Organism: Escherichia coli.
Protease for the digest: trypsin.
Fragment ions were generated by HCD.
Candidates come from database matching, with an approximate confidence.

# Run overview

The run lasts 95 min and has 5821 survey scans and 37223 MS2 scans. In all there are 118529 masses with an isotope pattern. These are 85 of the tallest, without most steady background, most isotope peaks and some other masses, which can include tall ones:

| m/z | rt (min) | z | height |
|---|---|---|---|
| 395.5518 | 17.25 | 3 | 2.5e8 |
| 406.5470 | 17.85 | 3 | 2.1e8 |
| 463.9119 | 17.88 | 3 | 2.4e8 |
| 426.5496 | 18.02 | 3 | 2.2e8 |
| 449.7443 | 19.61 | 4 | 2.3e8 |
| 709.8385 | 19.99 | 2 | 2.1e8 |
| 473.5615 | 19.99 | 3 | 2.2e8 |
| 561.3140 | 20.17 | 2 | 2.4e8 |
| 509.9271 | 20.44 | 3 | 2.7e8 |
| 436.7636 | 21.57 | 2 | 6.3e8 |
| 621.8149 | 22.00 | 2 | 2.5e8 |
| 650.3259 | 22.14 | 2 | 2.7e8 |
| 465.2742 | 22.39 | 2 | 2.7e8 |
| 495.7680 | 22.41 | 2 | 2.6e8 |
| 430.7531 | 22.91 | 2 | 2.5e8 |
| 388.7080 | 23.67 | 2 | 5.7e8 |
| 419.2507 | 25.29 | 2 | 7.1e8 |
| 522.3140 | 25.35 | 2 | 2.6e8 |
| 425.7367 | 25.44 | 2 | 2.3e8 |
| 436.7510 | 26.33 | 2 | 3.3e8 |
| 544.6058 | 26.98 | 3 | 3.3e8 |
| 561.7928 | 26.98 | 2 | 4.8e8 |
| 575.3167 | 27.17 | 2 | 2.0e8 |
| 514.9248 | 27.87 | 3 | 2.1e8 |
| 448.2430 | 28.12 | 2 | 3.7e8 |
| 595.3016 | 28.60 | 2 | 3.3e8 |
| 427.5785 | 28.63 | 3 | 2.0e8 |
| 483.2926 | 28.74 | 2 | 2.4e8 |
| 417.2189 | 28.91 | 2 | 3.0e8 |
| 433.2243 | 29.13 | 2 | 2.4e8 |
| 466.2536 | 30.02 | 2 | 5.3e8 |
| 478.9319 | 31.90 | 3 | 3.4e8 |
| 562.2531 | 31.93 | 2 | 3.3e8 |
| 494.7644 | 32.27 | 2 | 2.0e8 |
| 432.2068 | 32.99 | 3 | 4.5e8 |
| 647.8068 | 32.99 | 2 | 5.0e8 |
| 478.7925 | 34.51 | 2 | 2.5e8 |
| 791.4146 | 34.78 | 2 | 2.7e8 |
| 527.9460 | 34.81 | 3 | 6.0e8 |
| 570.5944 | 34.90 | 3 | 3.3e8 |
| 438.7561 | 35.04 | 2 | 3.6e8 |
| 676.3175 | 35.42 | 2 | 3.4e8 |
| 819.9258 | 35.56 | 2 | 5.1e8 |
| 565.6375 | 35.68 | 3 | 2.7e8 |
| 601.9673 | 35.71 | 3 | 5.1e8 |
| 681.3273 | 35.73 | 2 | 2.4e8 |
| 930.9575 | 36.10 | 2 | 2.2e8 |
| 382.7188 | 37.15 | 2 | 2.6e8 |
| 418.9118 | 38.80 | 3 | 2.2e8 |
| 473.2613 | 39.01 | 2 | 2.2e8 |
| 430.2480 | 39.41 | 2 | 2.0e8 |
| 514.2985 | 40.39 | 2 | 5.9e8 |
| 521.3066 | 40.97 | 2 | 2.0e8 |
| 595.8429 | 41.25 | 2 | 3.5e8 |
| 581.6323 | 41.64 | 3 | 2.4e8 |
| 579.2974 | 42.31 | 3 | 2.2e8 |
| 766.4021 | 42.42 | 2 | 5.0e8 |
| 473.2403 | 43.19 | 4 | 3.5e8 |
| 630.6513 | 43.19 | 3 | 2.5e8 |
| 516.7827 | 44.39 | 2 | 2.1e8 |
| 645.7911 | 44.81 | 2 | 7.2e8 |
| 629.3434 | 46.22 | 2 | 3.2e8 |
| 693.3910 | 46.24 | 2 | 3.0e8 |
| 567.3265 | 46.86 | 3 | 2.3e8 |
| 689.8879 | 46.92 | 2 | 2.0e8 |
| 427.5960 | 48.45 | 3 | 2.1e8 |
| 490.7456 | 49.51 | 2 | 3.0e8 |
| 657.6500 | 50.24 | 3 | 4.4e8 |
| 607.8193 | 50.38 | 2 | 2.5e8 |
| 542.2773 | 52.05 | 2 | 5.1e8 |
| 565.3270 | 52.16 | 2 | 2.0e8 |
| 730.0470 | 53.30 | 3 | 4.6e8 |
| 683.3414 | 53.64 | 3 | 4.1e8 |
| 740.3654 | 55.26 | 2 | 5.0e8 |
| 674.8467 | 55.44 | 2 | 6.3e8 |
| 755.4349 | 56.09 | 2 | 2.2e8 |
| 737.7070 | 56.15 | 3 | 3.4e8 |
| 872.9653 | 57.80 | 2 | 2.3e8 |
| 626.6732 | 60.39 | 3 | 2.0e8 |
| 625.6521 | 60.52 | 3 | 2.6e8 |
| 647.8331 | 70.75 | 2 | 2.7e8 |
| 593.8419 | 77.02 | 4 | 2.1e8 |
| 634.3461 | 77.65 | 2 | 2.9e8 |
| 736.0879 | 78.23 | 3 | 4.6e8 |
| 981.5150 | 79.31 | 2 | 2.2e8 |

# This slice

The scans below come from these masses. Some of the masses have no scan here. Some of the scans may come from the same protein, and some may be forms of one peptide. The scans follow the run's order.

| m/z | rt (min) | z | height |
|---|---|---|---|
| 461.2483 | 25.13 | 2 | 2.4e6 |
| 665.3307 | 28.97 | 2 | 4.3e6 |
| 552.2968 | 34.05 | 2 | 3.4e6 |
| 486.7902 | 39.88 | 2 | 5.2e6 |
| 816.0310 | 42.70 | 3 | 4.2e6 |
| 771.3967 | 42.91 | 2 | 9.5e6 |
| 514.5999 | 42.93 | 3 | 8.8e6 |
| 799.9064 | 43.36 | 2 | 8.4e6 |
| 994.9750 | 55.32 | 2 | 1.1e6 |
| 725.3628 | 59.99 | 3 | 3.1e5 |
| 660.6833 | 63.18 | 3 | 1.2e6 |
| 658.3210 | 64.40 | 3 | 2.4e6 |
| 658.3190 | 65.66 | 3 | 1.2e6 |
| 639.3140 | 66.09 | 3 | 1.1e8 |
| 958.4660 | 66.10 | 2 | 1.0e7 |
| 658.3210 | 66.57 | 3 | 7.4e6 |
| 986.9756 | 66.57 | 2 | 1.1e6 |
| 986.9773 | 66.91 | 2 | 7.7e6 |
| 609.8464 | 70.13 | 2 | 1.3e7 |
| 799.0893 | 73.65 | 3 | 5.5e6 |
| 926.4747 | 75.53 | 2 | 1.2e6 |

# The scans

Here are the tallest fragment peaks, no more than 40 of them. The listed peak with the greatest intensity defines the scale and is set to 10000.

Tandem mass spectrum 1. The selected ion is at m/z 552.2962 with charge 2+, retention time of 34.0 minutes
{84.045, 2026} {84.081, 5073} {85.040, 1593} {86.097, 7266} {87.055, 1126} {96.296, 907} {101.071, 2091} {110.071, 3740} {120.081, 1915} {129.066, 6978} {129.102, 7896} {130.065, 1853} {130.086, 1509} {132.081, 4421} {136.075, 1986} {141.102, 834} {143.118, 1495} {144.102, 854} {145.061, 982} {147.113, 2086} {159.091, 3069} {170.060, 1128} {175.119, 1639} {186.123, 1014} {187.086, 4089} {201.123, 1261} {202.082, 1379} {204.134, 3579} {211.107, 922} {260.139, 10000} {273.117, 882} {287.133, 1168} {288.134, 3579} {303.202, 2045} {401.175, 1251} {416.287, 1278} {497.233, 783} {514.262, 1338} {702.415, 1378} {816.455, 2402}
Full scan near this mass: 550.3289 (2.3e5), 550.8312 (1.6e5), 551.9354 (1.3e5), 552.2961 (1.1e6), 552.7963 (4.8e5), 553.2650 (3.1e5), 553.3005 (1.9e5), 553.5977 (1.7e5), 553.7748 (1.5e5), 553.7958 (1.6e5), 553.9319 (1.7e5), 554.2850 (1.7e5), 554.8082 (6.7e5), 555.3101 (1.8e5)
Best candidate: TWNSAQLVGK
Reliability: high
Assignments: 84.045 (immonium Q-NH3), 84.081 (immonium K-NH3), 86.097 (immonium L/I), 87.055 (immonium N), 101.071 (immonium Q), 129.102 (y1-H2O), 130.086 (y1-NH3), 147.113 (y1), 159.091 (immonium W), 186.123 (y2-H2O), 204.134 (y2), 260.139 (a2), 273.117 (int(NSA)), 287.133 (int(SAQ)), 288.134 (b2), 303.202 (y3), 401.175 (int(NSAQ)), 416.287 (y4), 702.415 (y7), 816.455 (y8)

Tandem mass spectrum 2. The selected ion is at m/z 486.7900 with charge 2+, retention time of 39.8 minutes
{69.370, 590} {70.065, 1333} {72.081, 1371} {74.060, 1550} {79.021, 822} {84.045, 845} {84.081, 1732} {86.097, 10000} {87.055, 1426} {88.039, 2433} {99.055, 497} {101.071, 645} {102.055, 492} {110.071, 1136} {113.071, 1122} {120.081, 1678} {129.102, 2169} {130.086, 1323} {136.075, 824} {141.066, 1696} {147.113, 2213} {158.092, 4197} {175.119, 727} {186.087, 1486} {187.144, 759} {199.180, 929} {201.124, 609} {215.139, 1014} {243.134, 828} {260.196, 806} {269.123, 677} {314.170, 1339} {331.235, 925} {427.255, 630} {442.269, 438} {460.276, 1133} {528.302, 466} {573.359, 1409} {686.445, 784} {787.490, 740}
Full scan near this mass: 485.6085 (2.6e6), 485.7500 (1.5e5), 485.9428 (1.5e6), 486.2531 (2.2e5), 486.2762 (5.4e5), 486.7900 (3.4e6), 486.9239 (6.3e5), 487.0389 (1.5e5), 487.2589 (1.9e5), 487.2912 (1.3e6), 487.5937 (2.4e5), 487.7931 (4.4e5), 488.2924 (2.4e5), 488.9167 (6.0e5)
Best candidate: NATLIEAIK
Reliability: high
Assignments: 74.060 (immonium T), 84.045 (immonium E-H2O), 84.081 (immonium K-NH3), 86.097 (immonium L/I), 87.055 (a1), 102.055 (immonium E), 129.102 (y1-H2O), 130.086 (y1-NH3), 147.113 (y1), 158.092 (a2), 186.087 (b2), 187.144 (int(TL-CO)), 215.139 (int(TL)), 243.134 (int(IE)), 260.196 (y2), 269.123 (b3-H2O), 314.170 (int(IEA)), 331.235 (y3), 427.255 (int(LIEA)), 442.269 (y4-H2O), 460.276 (y4), 573.359 (y5), 686.445 (y6), 787.490 (y7)

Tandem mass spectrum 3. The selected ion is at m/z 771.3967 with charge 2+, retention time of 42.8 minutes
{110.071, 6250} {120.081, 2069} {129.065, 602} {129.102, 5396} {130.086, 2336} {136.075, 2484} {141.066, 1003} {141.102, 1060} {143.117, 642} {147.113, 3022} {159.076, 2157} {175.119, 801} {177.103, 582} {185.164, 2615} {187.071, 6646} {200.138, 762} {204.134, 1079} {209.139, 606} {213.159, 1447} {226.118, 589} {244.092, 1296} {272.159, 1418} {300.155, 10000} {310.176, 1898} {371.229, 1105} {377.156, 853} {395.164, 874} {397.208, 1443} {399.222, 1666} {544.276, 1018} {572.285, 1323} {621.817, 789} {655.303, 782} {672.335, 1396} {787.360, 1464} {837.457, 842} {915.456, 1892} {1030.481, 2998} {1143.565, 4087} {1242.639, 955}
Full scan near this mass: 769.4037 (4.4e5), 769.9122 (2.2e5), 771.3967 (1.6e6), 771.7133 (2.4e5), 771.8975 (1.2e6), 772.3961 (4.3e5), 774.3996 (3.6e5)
Best candidate: GELVLDKDQFSYK
Reliability: high
Assignments: 120.081 (immonium F), 129.102 (y1-H2O), 130.086 (y1-NH3), 136.075 (immonium Y), 147.113 (y1), 159.076 (a2), 185.164 (int(LV-CO)), 187.071 (b2), 213.159 (int(LV)), 244.092 (int(DQ)), 272.159 (a3), 300.155 (b3), 310.176 (y2), 371.229 (a4), 397.208 (y3), 399.222 (b4), 544.276 (y4), 572.285 (y9++), 621.817 (y10++), 655.303 (y5-NH3), 672.335 (y5), 787.360 (y6), 915.456 (y7), 1030.481 (y8), 1143.565 (y9), 1242.639 (y10)

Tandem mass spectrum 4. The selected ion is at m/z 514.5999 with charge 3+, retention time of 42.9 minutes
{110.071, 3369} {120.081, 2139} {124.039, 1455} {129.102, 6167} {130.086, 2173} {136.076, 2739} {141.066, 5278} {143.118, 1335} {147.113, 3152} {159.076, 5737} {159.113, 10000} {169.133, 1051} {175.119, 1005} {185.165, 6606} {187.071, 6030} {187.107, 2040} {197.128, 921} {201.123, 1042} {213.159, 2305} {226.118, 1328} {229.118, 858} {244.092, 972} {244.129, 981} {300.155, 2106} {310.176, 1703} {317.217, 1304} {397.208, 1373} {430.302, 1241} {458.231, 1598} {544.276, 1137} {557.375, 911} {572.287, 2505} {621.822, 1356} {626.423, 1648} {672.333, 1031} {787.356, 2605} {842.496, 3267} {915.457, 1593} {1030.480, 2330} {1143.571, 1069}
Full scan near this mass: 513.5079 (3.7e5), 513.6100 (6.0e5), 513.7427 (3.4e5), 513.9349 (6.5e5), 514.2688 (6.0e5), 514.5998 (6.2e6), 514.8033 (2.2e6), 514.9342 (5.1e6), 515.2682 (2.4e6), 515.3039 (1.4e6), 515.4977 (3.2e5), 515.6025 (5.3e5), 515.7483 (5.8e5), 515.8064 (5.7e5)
Same neutral mass as scan 3, in a different charge state and at about the same time. Recurring here: that scan's y4, y5, y6, y7, y8, y9, y9++ and y10++.
Best candidate: GELVLDKDQFSYK
Reliability: high
Assignments: 120.081 (immonium F), 129.102 (y1-H2O), 130.086 (y1-NH3), 136.076 (immonium Y), 147.113 (y1), 159.076 (a2), 185.165 (int(LV-CO)), 187.071 (b2), 201.123 (int(LD-CO)), 213.159 (int(LV)), 229.118 (int(LD)), 244.092 (int(DQ)), 244.129 (int(DK)), 300.155 (b3), 310.176 (y2), 397.208 (y3), 458.231 (y7++), 544.276 (y4), 572.287 (y9++), 621.822 (y10++), 672.333 (y5), 787.356 (y6), 915.457 (y7), 1030.480 (y8), 1143.571 (y9)
Likely co-fragmented peptide: SVDTPVIGLK, 2+, precursor 514.80. Ions: 187.107 (b2), 317.217 (y3), 430.302 (y4), 626.423 (y6), 842.496 (y8)

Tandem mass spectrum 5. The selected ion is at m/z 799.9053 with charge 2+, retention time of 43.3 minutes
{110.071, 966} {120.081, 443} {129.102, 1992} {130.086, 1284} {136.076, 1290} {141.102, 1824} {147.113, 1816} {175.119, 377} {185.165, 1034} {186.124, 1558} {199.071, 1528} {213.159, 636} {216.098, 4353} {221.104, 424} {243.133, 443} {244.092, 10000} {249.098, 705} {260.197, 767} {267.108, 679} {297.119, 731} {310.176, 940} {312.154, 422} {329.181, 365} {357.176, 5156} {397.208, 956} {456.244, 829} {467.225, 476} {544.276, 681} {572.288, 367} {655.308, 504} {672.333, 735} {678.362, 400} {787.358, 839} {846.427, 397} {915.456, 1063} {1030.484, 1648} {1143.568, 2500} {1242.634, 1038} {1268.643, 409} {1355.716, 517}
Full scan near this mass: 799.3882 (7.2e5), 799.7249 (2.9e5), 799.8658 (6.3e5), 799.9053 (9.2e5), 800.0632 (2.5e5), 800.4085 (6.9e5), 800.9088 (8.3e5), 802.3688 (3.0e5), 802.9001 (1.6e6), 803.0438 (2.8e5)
Compared with scan 3, this peptide measures about 57.02 Da heavier. Shared peaks include that scan's y4, y5, y6, y7, y8, y9, y9++ and y10. Shifted by that mass: that scan's b2 to 244.092, b3 to 357.176, b4 to 456.244.
Best candidate: [Carbamidomethyl]-GELVLDKDQFSYK
Reliability: medium
Assignments: 120.081 (immonium F), 129.102 (y1-H2O), 130.086 (y1-NH3), 136.076 (immonium Y), 147.113 (y1), 185.165 (int(LV-CO)), 213.159 (int(LV)), 216.098 (a2), 243.133 (int(EL)), 244.092 (b2), 310.176 (y2), 329.181 (a3), 357.176 (b3), 397.208 (y3), 456.244 (b4), 544.276 (y4), 572.288 (y9++), 655.308 (y5-NH3), 672.333 (y5), 678.362 (y11++), 787.358 (y6), 915.456 (y7), 1030.484 (y8), 1143.568 (y9), 1242.634 (y10), 1355.716 (y11)

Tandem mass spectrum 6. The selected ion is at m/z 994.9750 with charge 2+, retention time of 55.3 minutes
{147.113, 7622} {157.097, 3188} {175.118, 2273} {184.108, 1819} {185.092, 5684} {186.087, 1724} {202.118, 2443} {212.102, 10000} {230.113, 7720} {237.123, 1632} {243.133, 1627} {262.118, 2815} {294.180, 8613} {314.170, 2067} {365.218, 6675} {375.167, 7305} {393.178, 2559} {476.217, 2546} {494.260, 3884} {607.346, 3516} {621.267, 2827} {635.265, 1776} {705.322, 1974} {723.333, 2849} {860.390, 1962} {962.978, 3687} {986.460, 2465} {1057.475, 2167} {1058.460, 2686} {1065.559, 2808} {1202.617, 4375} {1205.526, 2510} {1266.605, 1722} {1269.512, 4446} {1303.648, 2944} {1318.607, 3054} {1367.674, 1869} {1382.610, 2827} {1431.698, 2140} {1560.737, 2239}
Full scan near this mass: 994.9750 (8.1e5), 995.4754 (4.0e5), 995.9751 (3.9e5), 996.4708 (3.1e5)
Best candidate: [Carbamidomethyl]-ATYTQTHM[Oxidation]DFIIEAFK
Reliability: medium
Assignments: 147.113 (y1), 202.118 (a2), 212.102 (b2-H2O), 230.113 (b2), 243.133 (int(IE)), 294.180 (y2), 314.170 (int(IEA)), 365.218 (y3), 375.167 (b3-H2O), 393.178 (b3), 476.217 (b4-H2O), 494.260 (y4), 607.346 (y5), 635.265 (b10++), 705.322 (b6-H2O), 723.333 (b6), 860.390 (b7), 962.978 (precursor-CH4SO++), 986.460 (precursor-NH3++), 1058.460 (b9-CH4SO), 1065.559 (y9-CH4SO), 1202.617 (y10-CH4SO), 1205.526 (b10-CH4SO), 1266.605 (y10), 1269.512 (b10), 1318.607 (b11-CH4SO), 1367.674 (y11), 1382.610 (b11), 1431.698 (b12-CH4SO), 1560.737 (b13-CH4SO)

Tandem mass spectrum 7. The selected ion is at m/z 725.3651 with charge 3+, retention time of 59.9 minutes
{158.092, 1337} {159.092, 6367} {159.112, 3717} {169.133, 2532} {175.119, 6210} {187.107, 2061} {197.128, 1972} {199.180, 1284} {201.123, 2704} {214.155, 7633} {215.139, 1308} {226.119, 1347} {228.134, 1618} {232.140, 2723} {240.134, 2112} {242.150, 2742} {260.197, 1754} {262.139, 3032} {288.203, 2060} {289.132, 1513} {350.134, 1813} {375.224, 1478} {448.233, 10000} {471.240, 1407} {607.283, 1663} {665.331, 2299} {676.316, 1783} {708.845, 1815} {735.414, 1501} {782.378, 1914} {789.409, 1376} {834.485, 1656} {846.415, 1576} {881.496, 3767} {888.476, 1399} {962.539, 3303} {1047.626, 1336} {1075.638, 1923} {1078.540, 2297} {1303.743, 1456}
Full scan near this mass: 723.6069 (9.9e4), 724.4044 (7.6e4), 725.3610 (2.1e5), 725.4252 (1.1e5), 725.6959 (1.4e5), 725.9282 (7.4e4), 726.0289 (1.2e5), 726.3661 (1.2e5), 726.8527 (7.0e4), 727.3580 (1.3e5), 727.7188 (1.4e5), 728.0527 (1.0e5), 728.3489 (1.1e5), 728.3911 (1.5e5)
Best candidate: GAWQLDEESSAVVVLDKDGR
Reliability: very low
Assignments: 158.092 (y1-NH3), 159.092 (immonium W), 175.119 (y1), 232.140 (y2)

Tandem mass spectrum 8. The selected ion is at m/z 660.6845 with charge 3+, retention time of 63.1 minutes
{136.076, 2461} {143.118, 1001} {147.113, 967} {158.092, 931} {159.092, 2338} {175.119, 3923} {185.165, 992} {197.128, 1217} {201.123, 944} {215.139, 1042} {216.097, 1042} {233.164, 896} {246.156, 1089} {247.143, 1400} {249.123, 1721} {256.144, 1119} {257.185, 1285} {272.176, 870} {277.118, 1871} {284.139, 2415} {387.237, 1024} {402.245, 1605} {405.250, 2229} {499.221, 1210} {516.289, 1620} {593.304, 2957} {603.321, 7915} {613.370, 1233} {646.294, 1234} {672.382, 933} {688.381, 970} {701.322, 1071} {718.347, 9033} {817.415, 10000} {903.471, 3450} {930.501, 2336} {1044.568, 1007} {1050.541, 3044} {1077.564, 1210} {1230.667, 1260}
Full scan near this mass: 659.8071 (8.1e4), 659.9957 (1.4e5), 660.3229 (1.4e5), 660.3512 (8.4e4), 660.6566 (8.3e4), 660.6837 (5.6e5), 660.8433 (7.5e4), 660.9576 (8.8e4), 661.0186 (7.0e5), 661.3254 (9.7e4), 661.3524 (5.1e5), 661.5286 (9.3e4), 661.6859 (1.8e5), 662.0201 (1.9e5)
Best candidate: KLYPWSQFIVDSNGVAR
Reliability: high
Assignments: 136.076 (immonium Y), 158.092 (y1-NH3), 159.092 (immonium W), 175.119 (y1), 216.097 (int(SQ)), 246.156 (y2), 256.144 (int(PW-CO)), 284.139 (int(PW)), 387.237 (b3-H2O), 402.245 (y4), 405.250 (b3), 516.289 (y5), 603.321 (y6), 646.294 (int(PWSQF)), 688.381 (b5), 701.322 (y7-NH3), 718.347 (y7), 817.415 (y8), 903.471 (b7), 930.501 (y9), 1050.541 (b8), 1077.564 (y10)

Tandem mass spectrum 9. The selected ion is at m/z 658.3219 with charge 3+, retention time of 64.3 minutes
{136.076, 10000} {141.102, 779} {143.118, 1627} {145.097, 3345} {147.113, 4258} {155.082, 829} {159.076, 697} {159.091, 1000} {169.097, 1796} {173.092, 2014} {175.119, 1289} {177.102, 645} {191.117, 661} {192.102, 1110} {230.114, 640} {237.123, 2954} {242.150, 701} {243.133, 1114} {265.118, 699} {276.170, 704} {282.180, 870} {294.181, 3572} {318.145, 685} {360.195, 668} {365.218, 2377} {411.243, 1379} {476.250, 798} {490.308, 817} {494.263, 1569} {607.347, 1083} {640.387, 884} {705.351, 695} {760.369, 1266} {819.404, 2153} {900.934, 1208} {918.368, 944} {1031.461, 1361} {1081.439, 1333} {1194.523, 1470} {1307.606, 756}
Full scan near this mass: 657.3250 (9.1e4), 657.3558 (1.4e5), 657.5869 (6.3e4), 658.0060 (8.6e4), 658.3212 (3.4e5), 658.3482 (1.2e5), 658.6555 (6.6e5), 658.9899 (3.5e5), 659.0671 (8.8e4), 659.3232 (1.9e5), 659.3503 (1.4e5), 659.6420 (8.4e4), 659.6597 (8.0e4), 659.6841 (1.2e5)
Best candidate: ATYTQTH[Carbamidomethyl]MDFIIEAFK
Reliability: very low
Competing matches: ATYTQTHM[Carbamidomethyl]DFIIEAFK [very low]
Same sequence; the site is what is uncertain.
Assignments, taking the likeliest candidate: 136.076 (immonium Y), 145.097 (a2), 147.113 (y1), 155.082 (b2-H2O), 173.092 (b2), 230.114 (int(TQ)), 237.123 (int(TY-CO)), 243.133 (int(IE)), 265.118 (int(TY)), 276.170 (y2-H2O), 294.181 (y2), 318.145 (b3-H2O), 365.218 (y3), 476.250 (y4-H2O), 494.263 (y4), 607.347 (y5), 760.369 (y12-NH3++), 819.404 (y13++), 900.934 (y14++)

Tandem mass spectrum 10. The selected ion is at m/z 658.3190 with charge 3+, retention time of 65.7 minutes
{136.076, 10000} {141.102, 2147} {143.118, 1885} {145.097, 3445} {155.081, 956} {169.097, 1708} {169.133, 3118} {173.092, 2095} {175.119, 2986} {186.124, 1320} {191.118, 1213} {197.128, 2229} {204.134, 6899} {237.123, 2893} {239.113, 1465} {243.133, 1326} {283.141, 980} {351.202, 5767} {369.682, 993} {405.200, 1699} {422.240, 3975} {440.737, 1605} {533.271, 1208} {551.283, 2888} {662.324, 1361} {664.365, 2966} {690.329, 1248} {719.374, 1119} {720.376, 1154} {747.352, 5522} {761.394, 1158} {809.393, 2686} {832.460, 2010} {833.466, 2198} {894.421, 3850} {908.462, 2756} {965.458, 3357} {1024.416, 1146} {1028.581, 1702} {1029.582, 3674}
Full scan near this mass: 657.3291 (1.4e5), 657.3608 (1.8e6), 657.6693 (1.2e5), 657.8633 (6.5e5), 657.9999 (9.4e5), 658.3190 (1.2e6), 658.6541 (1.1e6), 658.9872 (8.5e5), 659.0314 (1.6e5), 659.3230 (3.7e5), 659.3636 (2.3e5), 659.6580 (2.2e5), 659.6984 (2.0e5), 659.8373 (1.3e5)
Best candidate: unknown

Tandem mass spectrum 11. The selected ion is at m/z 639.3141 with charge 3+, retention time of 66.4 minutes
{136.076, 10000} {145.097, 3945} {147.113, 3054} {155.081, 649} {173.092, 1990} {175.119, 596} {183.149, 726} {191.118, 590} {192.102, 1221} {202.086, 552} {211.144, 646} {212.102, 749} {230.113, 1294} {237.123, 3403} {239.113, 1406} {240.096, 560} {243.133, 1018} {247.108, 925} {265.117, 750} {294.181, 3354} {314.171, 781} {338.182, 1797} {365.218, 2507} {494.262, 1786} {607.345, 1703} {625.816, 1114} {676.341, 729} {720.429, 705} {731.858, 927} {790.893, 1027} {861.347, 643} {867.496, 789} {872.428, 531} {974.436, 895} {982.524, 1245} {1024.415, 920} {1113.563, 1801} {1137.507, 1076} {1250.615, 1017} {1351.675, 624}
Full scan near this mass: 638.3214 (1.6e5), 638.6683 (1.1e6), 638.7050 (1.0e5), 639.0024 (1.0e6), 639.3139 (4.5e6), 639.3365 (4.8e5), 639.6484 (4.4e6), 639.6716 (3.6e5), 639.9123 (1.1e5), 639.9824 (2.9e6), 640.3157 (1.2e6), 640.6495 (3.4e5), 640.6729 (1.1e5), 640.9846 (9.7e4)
Best candidate: ATYTQTHMDFIIEAFK
Reliability: high
Assignments: 136.076 (immonium Y), 145.097 (a2), 147.113 (y1), 155.081 (b2-H2O), 173.092 (b2), 212.102 (int(TQ-H2O)), 230.113 (int(TQ)), 237.123 (int(TY-CO)), 239.113 (int(TH)), 243.133 (int(IE)), 247.108 (int(TY-H2O)), 265.117 (int(TY)), 294.181 (y2), 314.171 (int(IEA)), 365.218 (y3), 494.262 (y4), 607.345 (y5), 625.816 (y10++), 676.341 (y11++), 720.429 (y6), 731.858 (y12-NH3++), 790.893 (y13++), 867.496 (y7), 872.428 (y14++), 982.524 (y8), 1113.563 (y9), 1250.615 (y10), 1351.675 (y11)

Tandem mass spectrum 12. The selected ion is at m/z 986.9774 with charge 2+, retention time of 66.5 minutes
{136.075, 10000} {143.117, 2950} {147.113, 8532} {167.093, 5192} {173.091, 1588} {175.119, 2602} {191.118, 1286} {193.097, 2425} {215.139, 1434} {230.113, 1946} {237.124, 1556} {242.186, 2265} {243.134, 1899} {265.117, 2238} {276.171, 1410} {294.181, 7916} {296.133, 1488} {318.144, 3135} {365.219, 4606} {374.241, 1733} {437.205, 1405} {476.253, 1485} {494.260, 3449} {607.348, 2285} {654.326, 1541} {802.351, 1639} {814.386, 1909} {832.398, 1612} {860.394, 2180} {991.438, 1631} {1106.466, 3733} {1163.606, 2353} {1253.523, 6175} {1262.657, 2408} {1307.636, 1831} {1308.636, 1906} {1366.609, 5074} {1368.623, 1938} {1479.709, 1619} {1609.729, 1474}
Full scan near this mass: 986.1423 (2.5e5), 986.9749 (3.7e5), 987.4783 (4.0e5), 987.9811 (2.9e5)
Relative to scan 11, this peptide measures about 57.02 Da heavier. The peaks in common include scan 11's b2, y1, y2, y3, y4 and y5. Moved by the same mass, divided by the ion's charge: that scan's y10 to 1307.636, y10++ to 654.326.
Best candidate: ATYTQTH[Carbamidomethyl]MDFIIEAFK
Reliability: fairly high
Assignments: 136.075 (immonium Y), 147.113 (y1), 173.091 (b2), 215.139 (int(IE-CO)), 230.113 (int(TQ)), 237.124 (int(TY-CO)), 243.134 (int(IE)), 265.117 (int(TY)), 276.171 (y2-H2O), 294.181 (y2), 296.133 (int(TH[Carbamidomethyl])), 318.144 (b3-H2O), 365.219 (y3), 374.241 (int(FII)), 437.205 (b4), 476.253 (y4-H2O), 494.260 (y4), 607.348 (y5), 654.326 (y10++), 832.398 (a7), 860.394 (b7), 991.438 (b8), 1106.466 (b9), 1253.523 (b10), 1307.636 (y10), 1308.636 (y10 isotope), 1366.609 (b11), 1479.709 (b12)

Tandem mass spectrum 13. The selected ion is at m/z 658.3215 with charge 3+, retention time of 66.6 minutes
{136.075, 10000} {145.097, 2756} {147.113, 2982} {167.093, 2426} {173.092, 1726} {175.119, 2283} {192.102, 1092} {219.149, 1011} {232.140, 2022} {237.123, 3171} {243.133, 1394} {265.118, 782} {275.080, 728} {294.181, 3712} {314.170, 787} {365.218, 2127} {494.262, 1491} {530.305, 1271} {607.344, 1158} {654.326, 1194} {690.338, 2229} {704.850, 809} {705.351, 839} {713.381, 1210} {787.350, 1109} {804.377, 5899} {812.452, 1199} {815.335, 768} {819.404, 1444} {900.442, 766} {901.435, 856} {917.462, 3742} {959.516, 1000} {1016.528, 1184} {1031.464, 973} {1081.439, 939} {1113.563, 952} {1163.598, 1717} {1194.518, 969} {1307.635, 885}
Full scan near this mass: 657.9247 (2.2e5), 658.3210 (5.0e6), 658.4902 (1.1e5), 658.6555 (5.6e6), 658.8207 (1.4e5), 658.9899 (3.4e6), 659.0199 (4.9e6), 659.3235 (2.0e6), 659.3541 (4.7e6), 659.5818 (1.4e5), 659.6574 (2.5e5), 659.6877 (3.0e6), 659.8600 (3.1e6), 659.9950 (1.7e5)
The same neutral mass as scan 12, at another charge and at about the same time. The peaks in common include that scan's b2, y1, y2, y3, y4, y5, y10 and y10++.
Best candidate: ATYTQTH[Carbamidomethyl]MDFIIEAFK
Reliability: fairly high
Assignments: 136.075 (immonium Y), 145.097 (a2), 147.113 (y1), 173.092 (b2), 237.123 (int(TY-CO)), 243.133 (int(IE)), 265.118 (int(TY)), 294.181 (y2), 314.170 (int(IEA)), 365.218 (y3), 494.262 (y4), 607.344 (y5), 654.326 (y10++), 704.850 (y11++), 705.351 (y11++ isotope), 819.404 (y13++), 1113.563 (y9), 1307.635 (y10)

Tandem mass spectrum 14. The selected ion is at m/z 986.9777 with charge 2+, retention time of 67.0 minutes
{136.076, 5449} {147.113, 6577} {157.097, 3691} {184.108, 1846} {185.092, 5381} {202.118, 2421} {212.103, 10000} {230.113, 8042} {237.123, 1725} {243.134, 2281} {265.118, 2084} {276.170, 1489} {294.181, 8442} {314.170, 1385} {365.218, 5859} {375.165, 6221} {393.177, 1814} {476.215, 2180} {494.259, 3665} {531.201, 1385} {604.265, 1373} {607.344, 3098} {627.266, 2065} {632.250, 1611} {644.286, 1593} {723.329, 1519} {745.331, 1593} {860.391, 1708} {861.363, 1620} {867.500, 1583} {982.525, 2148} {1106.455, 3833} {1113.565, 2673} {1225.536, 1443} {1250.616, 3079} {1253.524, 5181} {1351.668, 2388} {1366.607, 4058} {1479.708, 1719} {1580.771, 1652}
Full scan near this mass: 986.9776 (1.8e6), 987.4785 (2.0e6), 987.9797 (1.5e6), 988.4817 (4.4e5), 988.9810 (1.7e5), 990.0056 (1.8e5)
Same precursor as scan 12. A modification may sit on another residue here, which would move the fragments between the two sites. The peaks in common include scan 12's b9, b10, b11, y1, y2, y3, y4 and y5.
Best candidate: [Carbamidomethyl]-ATYTQTHMDFIIEAFK
Reliability: medium
Assignments: 136.076 (immonium Y), 147.113 (y1), 202.118 (a2), 212.103 (b2-H2O), 230.113 (b2), 237.123 (int(TY-CO)), 243.134 (int(IE)), 265.118 (int(TY)), 276.170 (y2-H2O), 294.181 (y2), 314.170 (int(IEA)), 365.218 (y3), 375.165 (b3-H2O), 393.177 (b3), 476.215 (b4-H2O), 494.259 (y4), 531.201 (int(HMDF)), 607.344 (y5), 627.266 (b10++), 723.329 (b6), 860.391 (b7), 867.500 (y7), 982.525 (y8), 1106.455 (b9), 1113.565 (y9), 1225.536 (a10), 1250.616 (y10), 1253.524 (b10), 1351.668 (y11), 1366.607 (b11), 1580.771 (y13)

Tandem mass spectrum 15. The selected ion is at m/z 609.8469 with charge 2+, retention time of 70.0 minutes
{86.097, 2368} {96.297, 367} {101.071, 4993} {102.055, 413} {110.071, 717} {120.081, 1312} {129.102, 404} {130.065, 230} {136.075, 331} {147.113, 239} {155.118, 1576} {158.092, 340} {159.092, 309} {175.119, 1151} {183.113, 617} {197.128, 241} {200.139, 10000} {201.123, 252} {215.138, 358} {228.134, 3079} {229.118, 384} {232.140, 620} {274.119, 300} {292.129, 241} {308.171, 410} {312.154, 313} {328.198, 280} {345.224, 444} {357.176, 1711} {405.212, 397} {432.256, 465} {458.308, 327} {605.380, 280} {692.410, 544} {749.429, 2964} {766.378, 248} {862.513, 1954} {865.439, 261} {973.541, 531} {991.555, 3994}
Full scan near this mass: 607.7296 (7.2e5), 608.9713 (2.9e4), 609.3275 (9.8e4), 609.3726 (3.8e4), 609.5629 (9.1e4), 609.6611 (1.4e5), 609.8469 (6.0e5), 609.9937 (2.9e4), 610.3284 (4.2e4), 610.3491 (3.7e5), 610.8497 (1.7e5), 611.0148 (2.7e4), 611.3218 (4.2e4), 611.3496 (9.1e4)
Best candidate: [Carbamidomethyl]-AVEIGSFLLGR
Reliability: medium
Assignments: 86.097 (immonium L/I), 101.071 (a1), 102.055 (immonium E), 120.081 (immonium F), 158.092 (y1-NH3), 175.119 (y1), 200.139 (a2), 201.123 (int(VE-CO)), 228.134 (b2), 229.118 (int(VE)), 232.140 (y2), 274.119 (int(GSF-H2O)), 292.129 (int(GSF)), 328.198 (y3-NH3), 345.224 (y3), 357.176 (b3), 405.212 (int(IGSF)), 458.308 (y4), 605.380 (y5), 692.410 (y6), 749.429 (y7), 862.513 (y8), 973.541 (y9-H2O), 991.555 (y9)

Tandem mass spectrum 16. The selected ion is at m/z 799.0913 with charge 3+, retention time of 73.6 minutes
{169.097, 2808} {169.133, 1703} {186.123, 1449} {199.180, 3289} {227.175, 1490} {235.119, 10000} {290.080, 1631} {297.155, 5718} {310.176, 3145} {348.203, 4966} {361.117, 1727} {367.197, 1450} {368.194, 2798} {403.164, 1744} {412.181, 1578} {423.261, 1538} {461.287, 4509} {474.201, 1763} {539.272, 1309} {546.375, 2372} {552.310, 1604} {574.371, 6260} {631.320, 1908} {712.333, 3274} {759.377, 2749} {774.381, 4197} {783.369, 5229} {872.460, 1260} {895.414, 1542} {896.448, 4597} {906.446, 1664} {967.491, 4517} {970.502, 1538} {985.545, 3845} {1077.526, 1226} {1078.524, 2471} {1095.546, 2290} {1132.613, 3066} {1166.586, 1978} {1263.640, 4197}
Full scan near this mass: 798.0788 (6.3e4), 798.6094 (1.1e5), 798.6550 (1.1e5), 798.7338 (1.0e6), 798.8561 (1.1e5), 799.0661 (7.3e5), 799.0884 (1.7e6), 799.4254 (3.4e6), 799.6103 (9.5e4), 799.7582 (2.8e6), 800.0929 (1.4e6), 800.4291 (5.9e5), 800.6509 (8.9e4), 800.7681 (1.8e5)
Best candidate: LLPHIPADQFPAQALAC[Carbamidomethyl]ELYK
Reliability: high
Assignments: 169.097 (int(PA)), 199.180 (a2), 227.175 (b2), 235.119 (int(PH)), 290.080 (int(C[Carbamidomethyl]E)), 297.155 (int(PAQ)), 310.176 (y2), 348.203 (int(LPH)), 361.117 (int(AC[Carbamidomethyl]E)), 368.194 (int(PAQA)), 403.164 (int(C[Carbamidomethyl]EL)), 412.181 (int(PADQ)), 423.261 (y3), 461.287 (b4), 474.201 (int(LAC[Carbamidomethyl]E)), 539.272 (y9-H2O++), 546.375 (a5), 552.310 (int(PAQALA)), 574.371 (b5), 631.320 (int(PHIPAD)), 712.333 (y5), 783.369 (y6), 896.448 (y7), 967.491 (y8), 985.545 (b9), 1078.524 (y9-NH3), 1095.546 (y9), 1132.613 (b10), 1166.586 (y10), 1263.640 (y11)

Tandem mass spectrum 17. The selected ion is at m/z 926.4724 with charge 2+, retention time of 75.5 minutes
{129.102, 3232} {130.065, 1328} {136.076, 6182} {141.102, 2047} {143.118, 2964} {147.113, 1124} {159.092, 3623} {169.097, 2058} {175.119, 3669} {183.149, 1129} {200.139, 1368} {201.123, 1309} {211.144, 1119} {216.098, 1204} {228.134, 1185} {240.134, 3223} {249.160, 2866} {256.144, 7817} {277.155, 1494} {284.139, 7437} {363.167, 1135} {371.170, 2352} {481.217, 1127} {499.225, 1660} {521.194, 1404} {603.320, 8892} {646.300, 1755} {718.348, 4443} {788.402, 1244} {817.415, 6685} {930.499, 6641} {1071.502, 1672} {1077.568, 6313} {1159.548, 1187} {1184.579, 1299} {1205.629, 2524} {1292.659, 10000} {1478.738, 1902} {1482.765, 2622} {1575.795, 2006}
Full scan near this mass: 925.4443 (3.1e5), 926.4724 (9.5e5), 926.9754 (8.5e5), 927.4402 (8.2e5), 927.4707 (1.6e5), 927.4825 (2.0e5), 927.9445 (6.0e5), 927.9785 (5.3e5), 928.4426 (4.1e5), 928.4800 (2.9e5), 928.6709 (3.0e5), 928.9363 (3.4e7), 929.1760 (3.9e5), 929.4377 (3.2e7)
Relative to scan 8, the neutral mass is about 128.10 Da lighter. Shared peaks include scan 8's y1, y6, y7, y8, y9 and y10. Moved by the same mass: that scan's b3 to 277.155 (b2 here).
Best candidate: LYPWSQFIVDSNGVAR
Reliability: high
Assignments: 136.076 (immonium Y), 159.092 (immonium W), 175.119 (y1), 216.098 (int(SQ)), 228.134 (int(GVA)), 249.160 (a2), 256.144 (int(PW-CO)), 277.155 (b2), 284.139 (int(PW)), 363.167 (int(SQF)), 371.170 (int(PWS)), 603.320 (y6), 646.300 (int(PWSQF)), 718.348 (y7), 788.402 (y14++), 817.415 (y8), 930.499 (y9), 1077.568 (y10), 1205.629 (y11), 1292.659 (y12), 1478.738 (y13), 1575.795 (y14)

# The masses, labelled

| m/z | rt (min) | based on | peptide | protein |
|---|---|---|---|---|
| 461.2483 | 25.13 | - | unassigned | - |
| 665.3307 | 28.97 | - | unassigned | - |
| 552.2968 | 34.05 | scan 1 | TWNSAQLVGK | ytfJ |
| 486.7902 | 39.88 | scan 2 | NATLIEAIK | ytfJ |
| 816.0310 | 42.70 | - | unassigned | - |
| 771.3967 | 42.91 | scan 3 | GELVLDKDQFSYK | ytfJ |
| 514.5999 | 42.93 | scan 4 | GELVLDKDQFSYK | ytfJ |
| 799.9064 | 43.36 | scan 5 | [Carbamidomethyl]-GELVLDKDQFSYK (uncertain) | ytfJ, if the peptide is right |
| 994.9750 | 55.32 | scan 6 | [Carbamidomethyl]-ATYTQTHM[Oxidation]DFIIEAFK (uncertain) | tnaA, if the peptide is right |
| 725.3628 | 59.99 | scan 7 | GAWQLDEESSAVVVLDKDGR (only a guess) | ytfJ, if the peptide is right |
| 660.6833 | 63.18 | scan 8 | KLYPWSQFIVDSNGVAR | ytfJ |
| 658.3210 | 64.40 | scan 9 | ATYTQTH[Carbamidomethyl]MDFIIEAFK (only a guess) | tnaA, if the peptide is right |
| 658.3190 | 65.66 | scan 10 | unassigned | - |
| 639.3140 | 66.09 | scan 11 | ATYTQTHMDFIIEAFK | tnaA |
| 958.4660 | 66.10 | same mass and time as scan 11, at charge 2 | ATYTQTHMDFIIEAFK | tnaA |
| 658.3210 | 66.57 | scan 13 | ATYTQTH[Carbamidomethyl]MDFIIEAFK | tnaA |
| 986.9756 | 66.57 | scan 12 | ATYTQTH[Carbamidomethyl]MDFIIEAFK | tnaA |
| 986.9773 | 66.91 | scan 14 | [Carbamidomethyl]-ATYTQTHMDFIIEAFK (uncertain) | tnaA, if the peptide is right |
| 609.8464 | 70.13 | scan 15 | [Carbamidomethyl]-AVEIGSFLLGR (uncertain) | tnaA, if the peptide is right |
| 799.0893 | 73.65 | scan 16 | LLPHIPADQFPAQALAC[Carbamidomethyl]ELYK | tnaA |
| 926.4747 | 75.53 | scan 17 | LYPWSQFIVDSNGVAR | ytfJ |

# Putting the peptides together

- Scans 1, 2, 3, 4, 8 and 17: 5 peptides of YtfJ family protein (ytfJ, A0A9Q6ZAA3). These scans cover residues 38-60, 77-85 and 122-138 of its 184 residues. Scans 5 and 7 may belong here too.
- Scans 11, 12, 13 and 16: 2 peptides of Tryptophanase (tnaA, Q8XB34). These scans cover residues 367-387 and 425-440 of its 471 residues. Scans 6, 9, 14 and 15 may belong here too.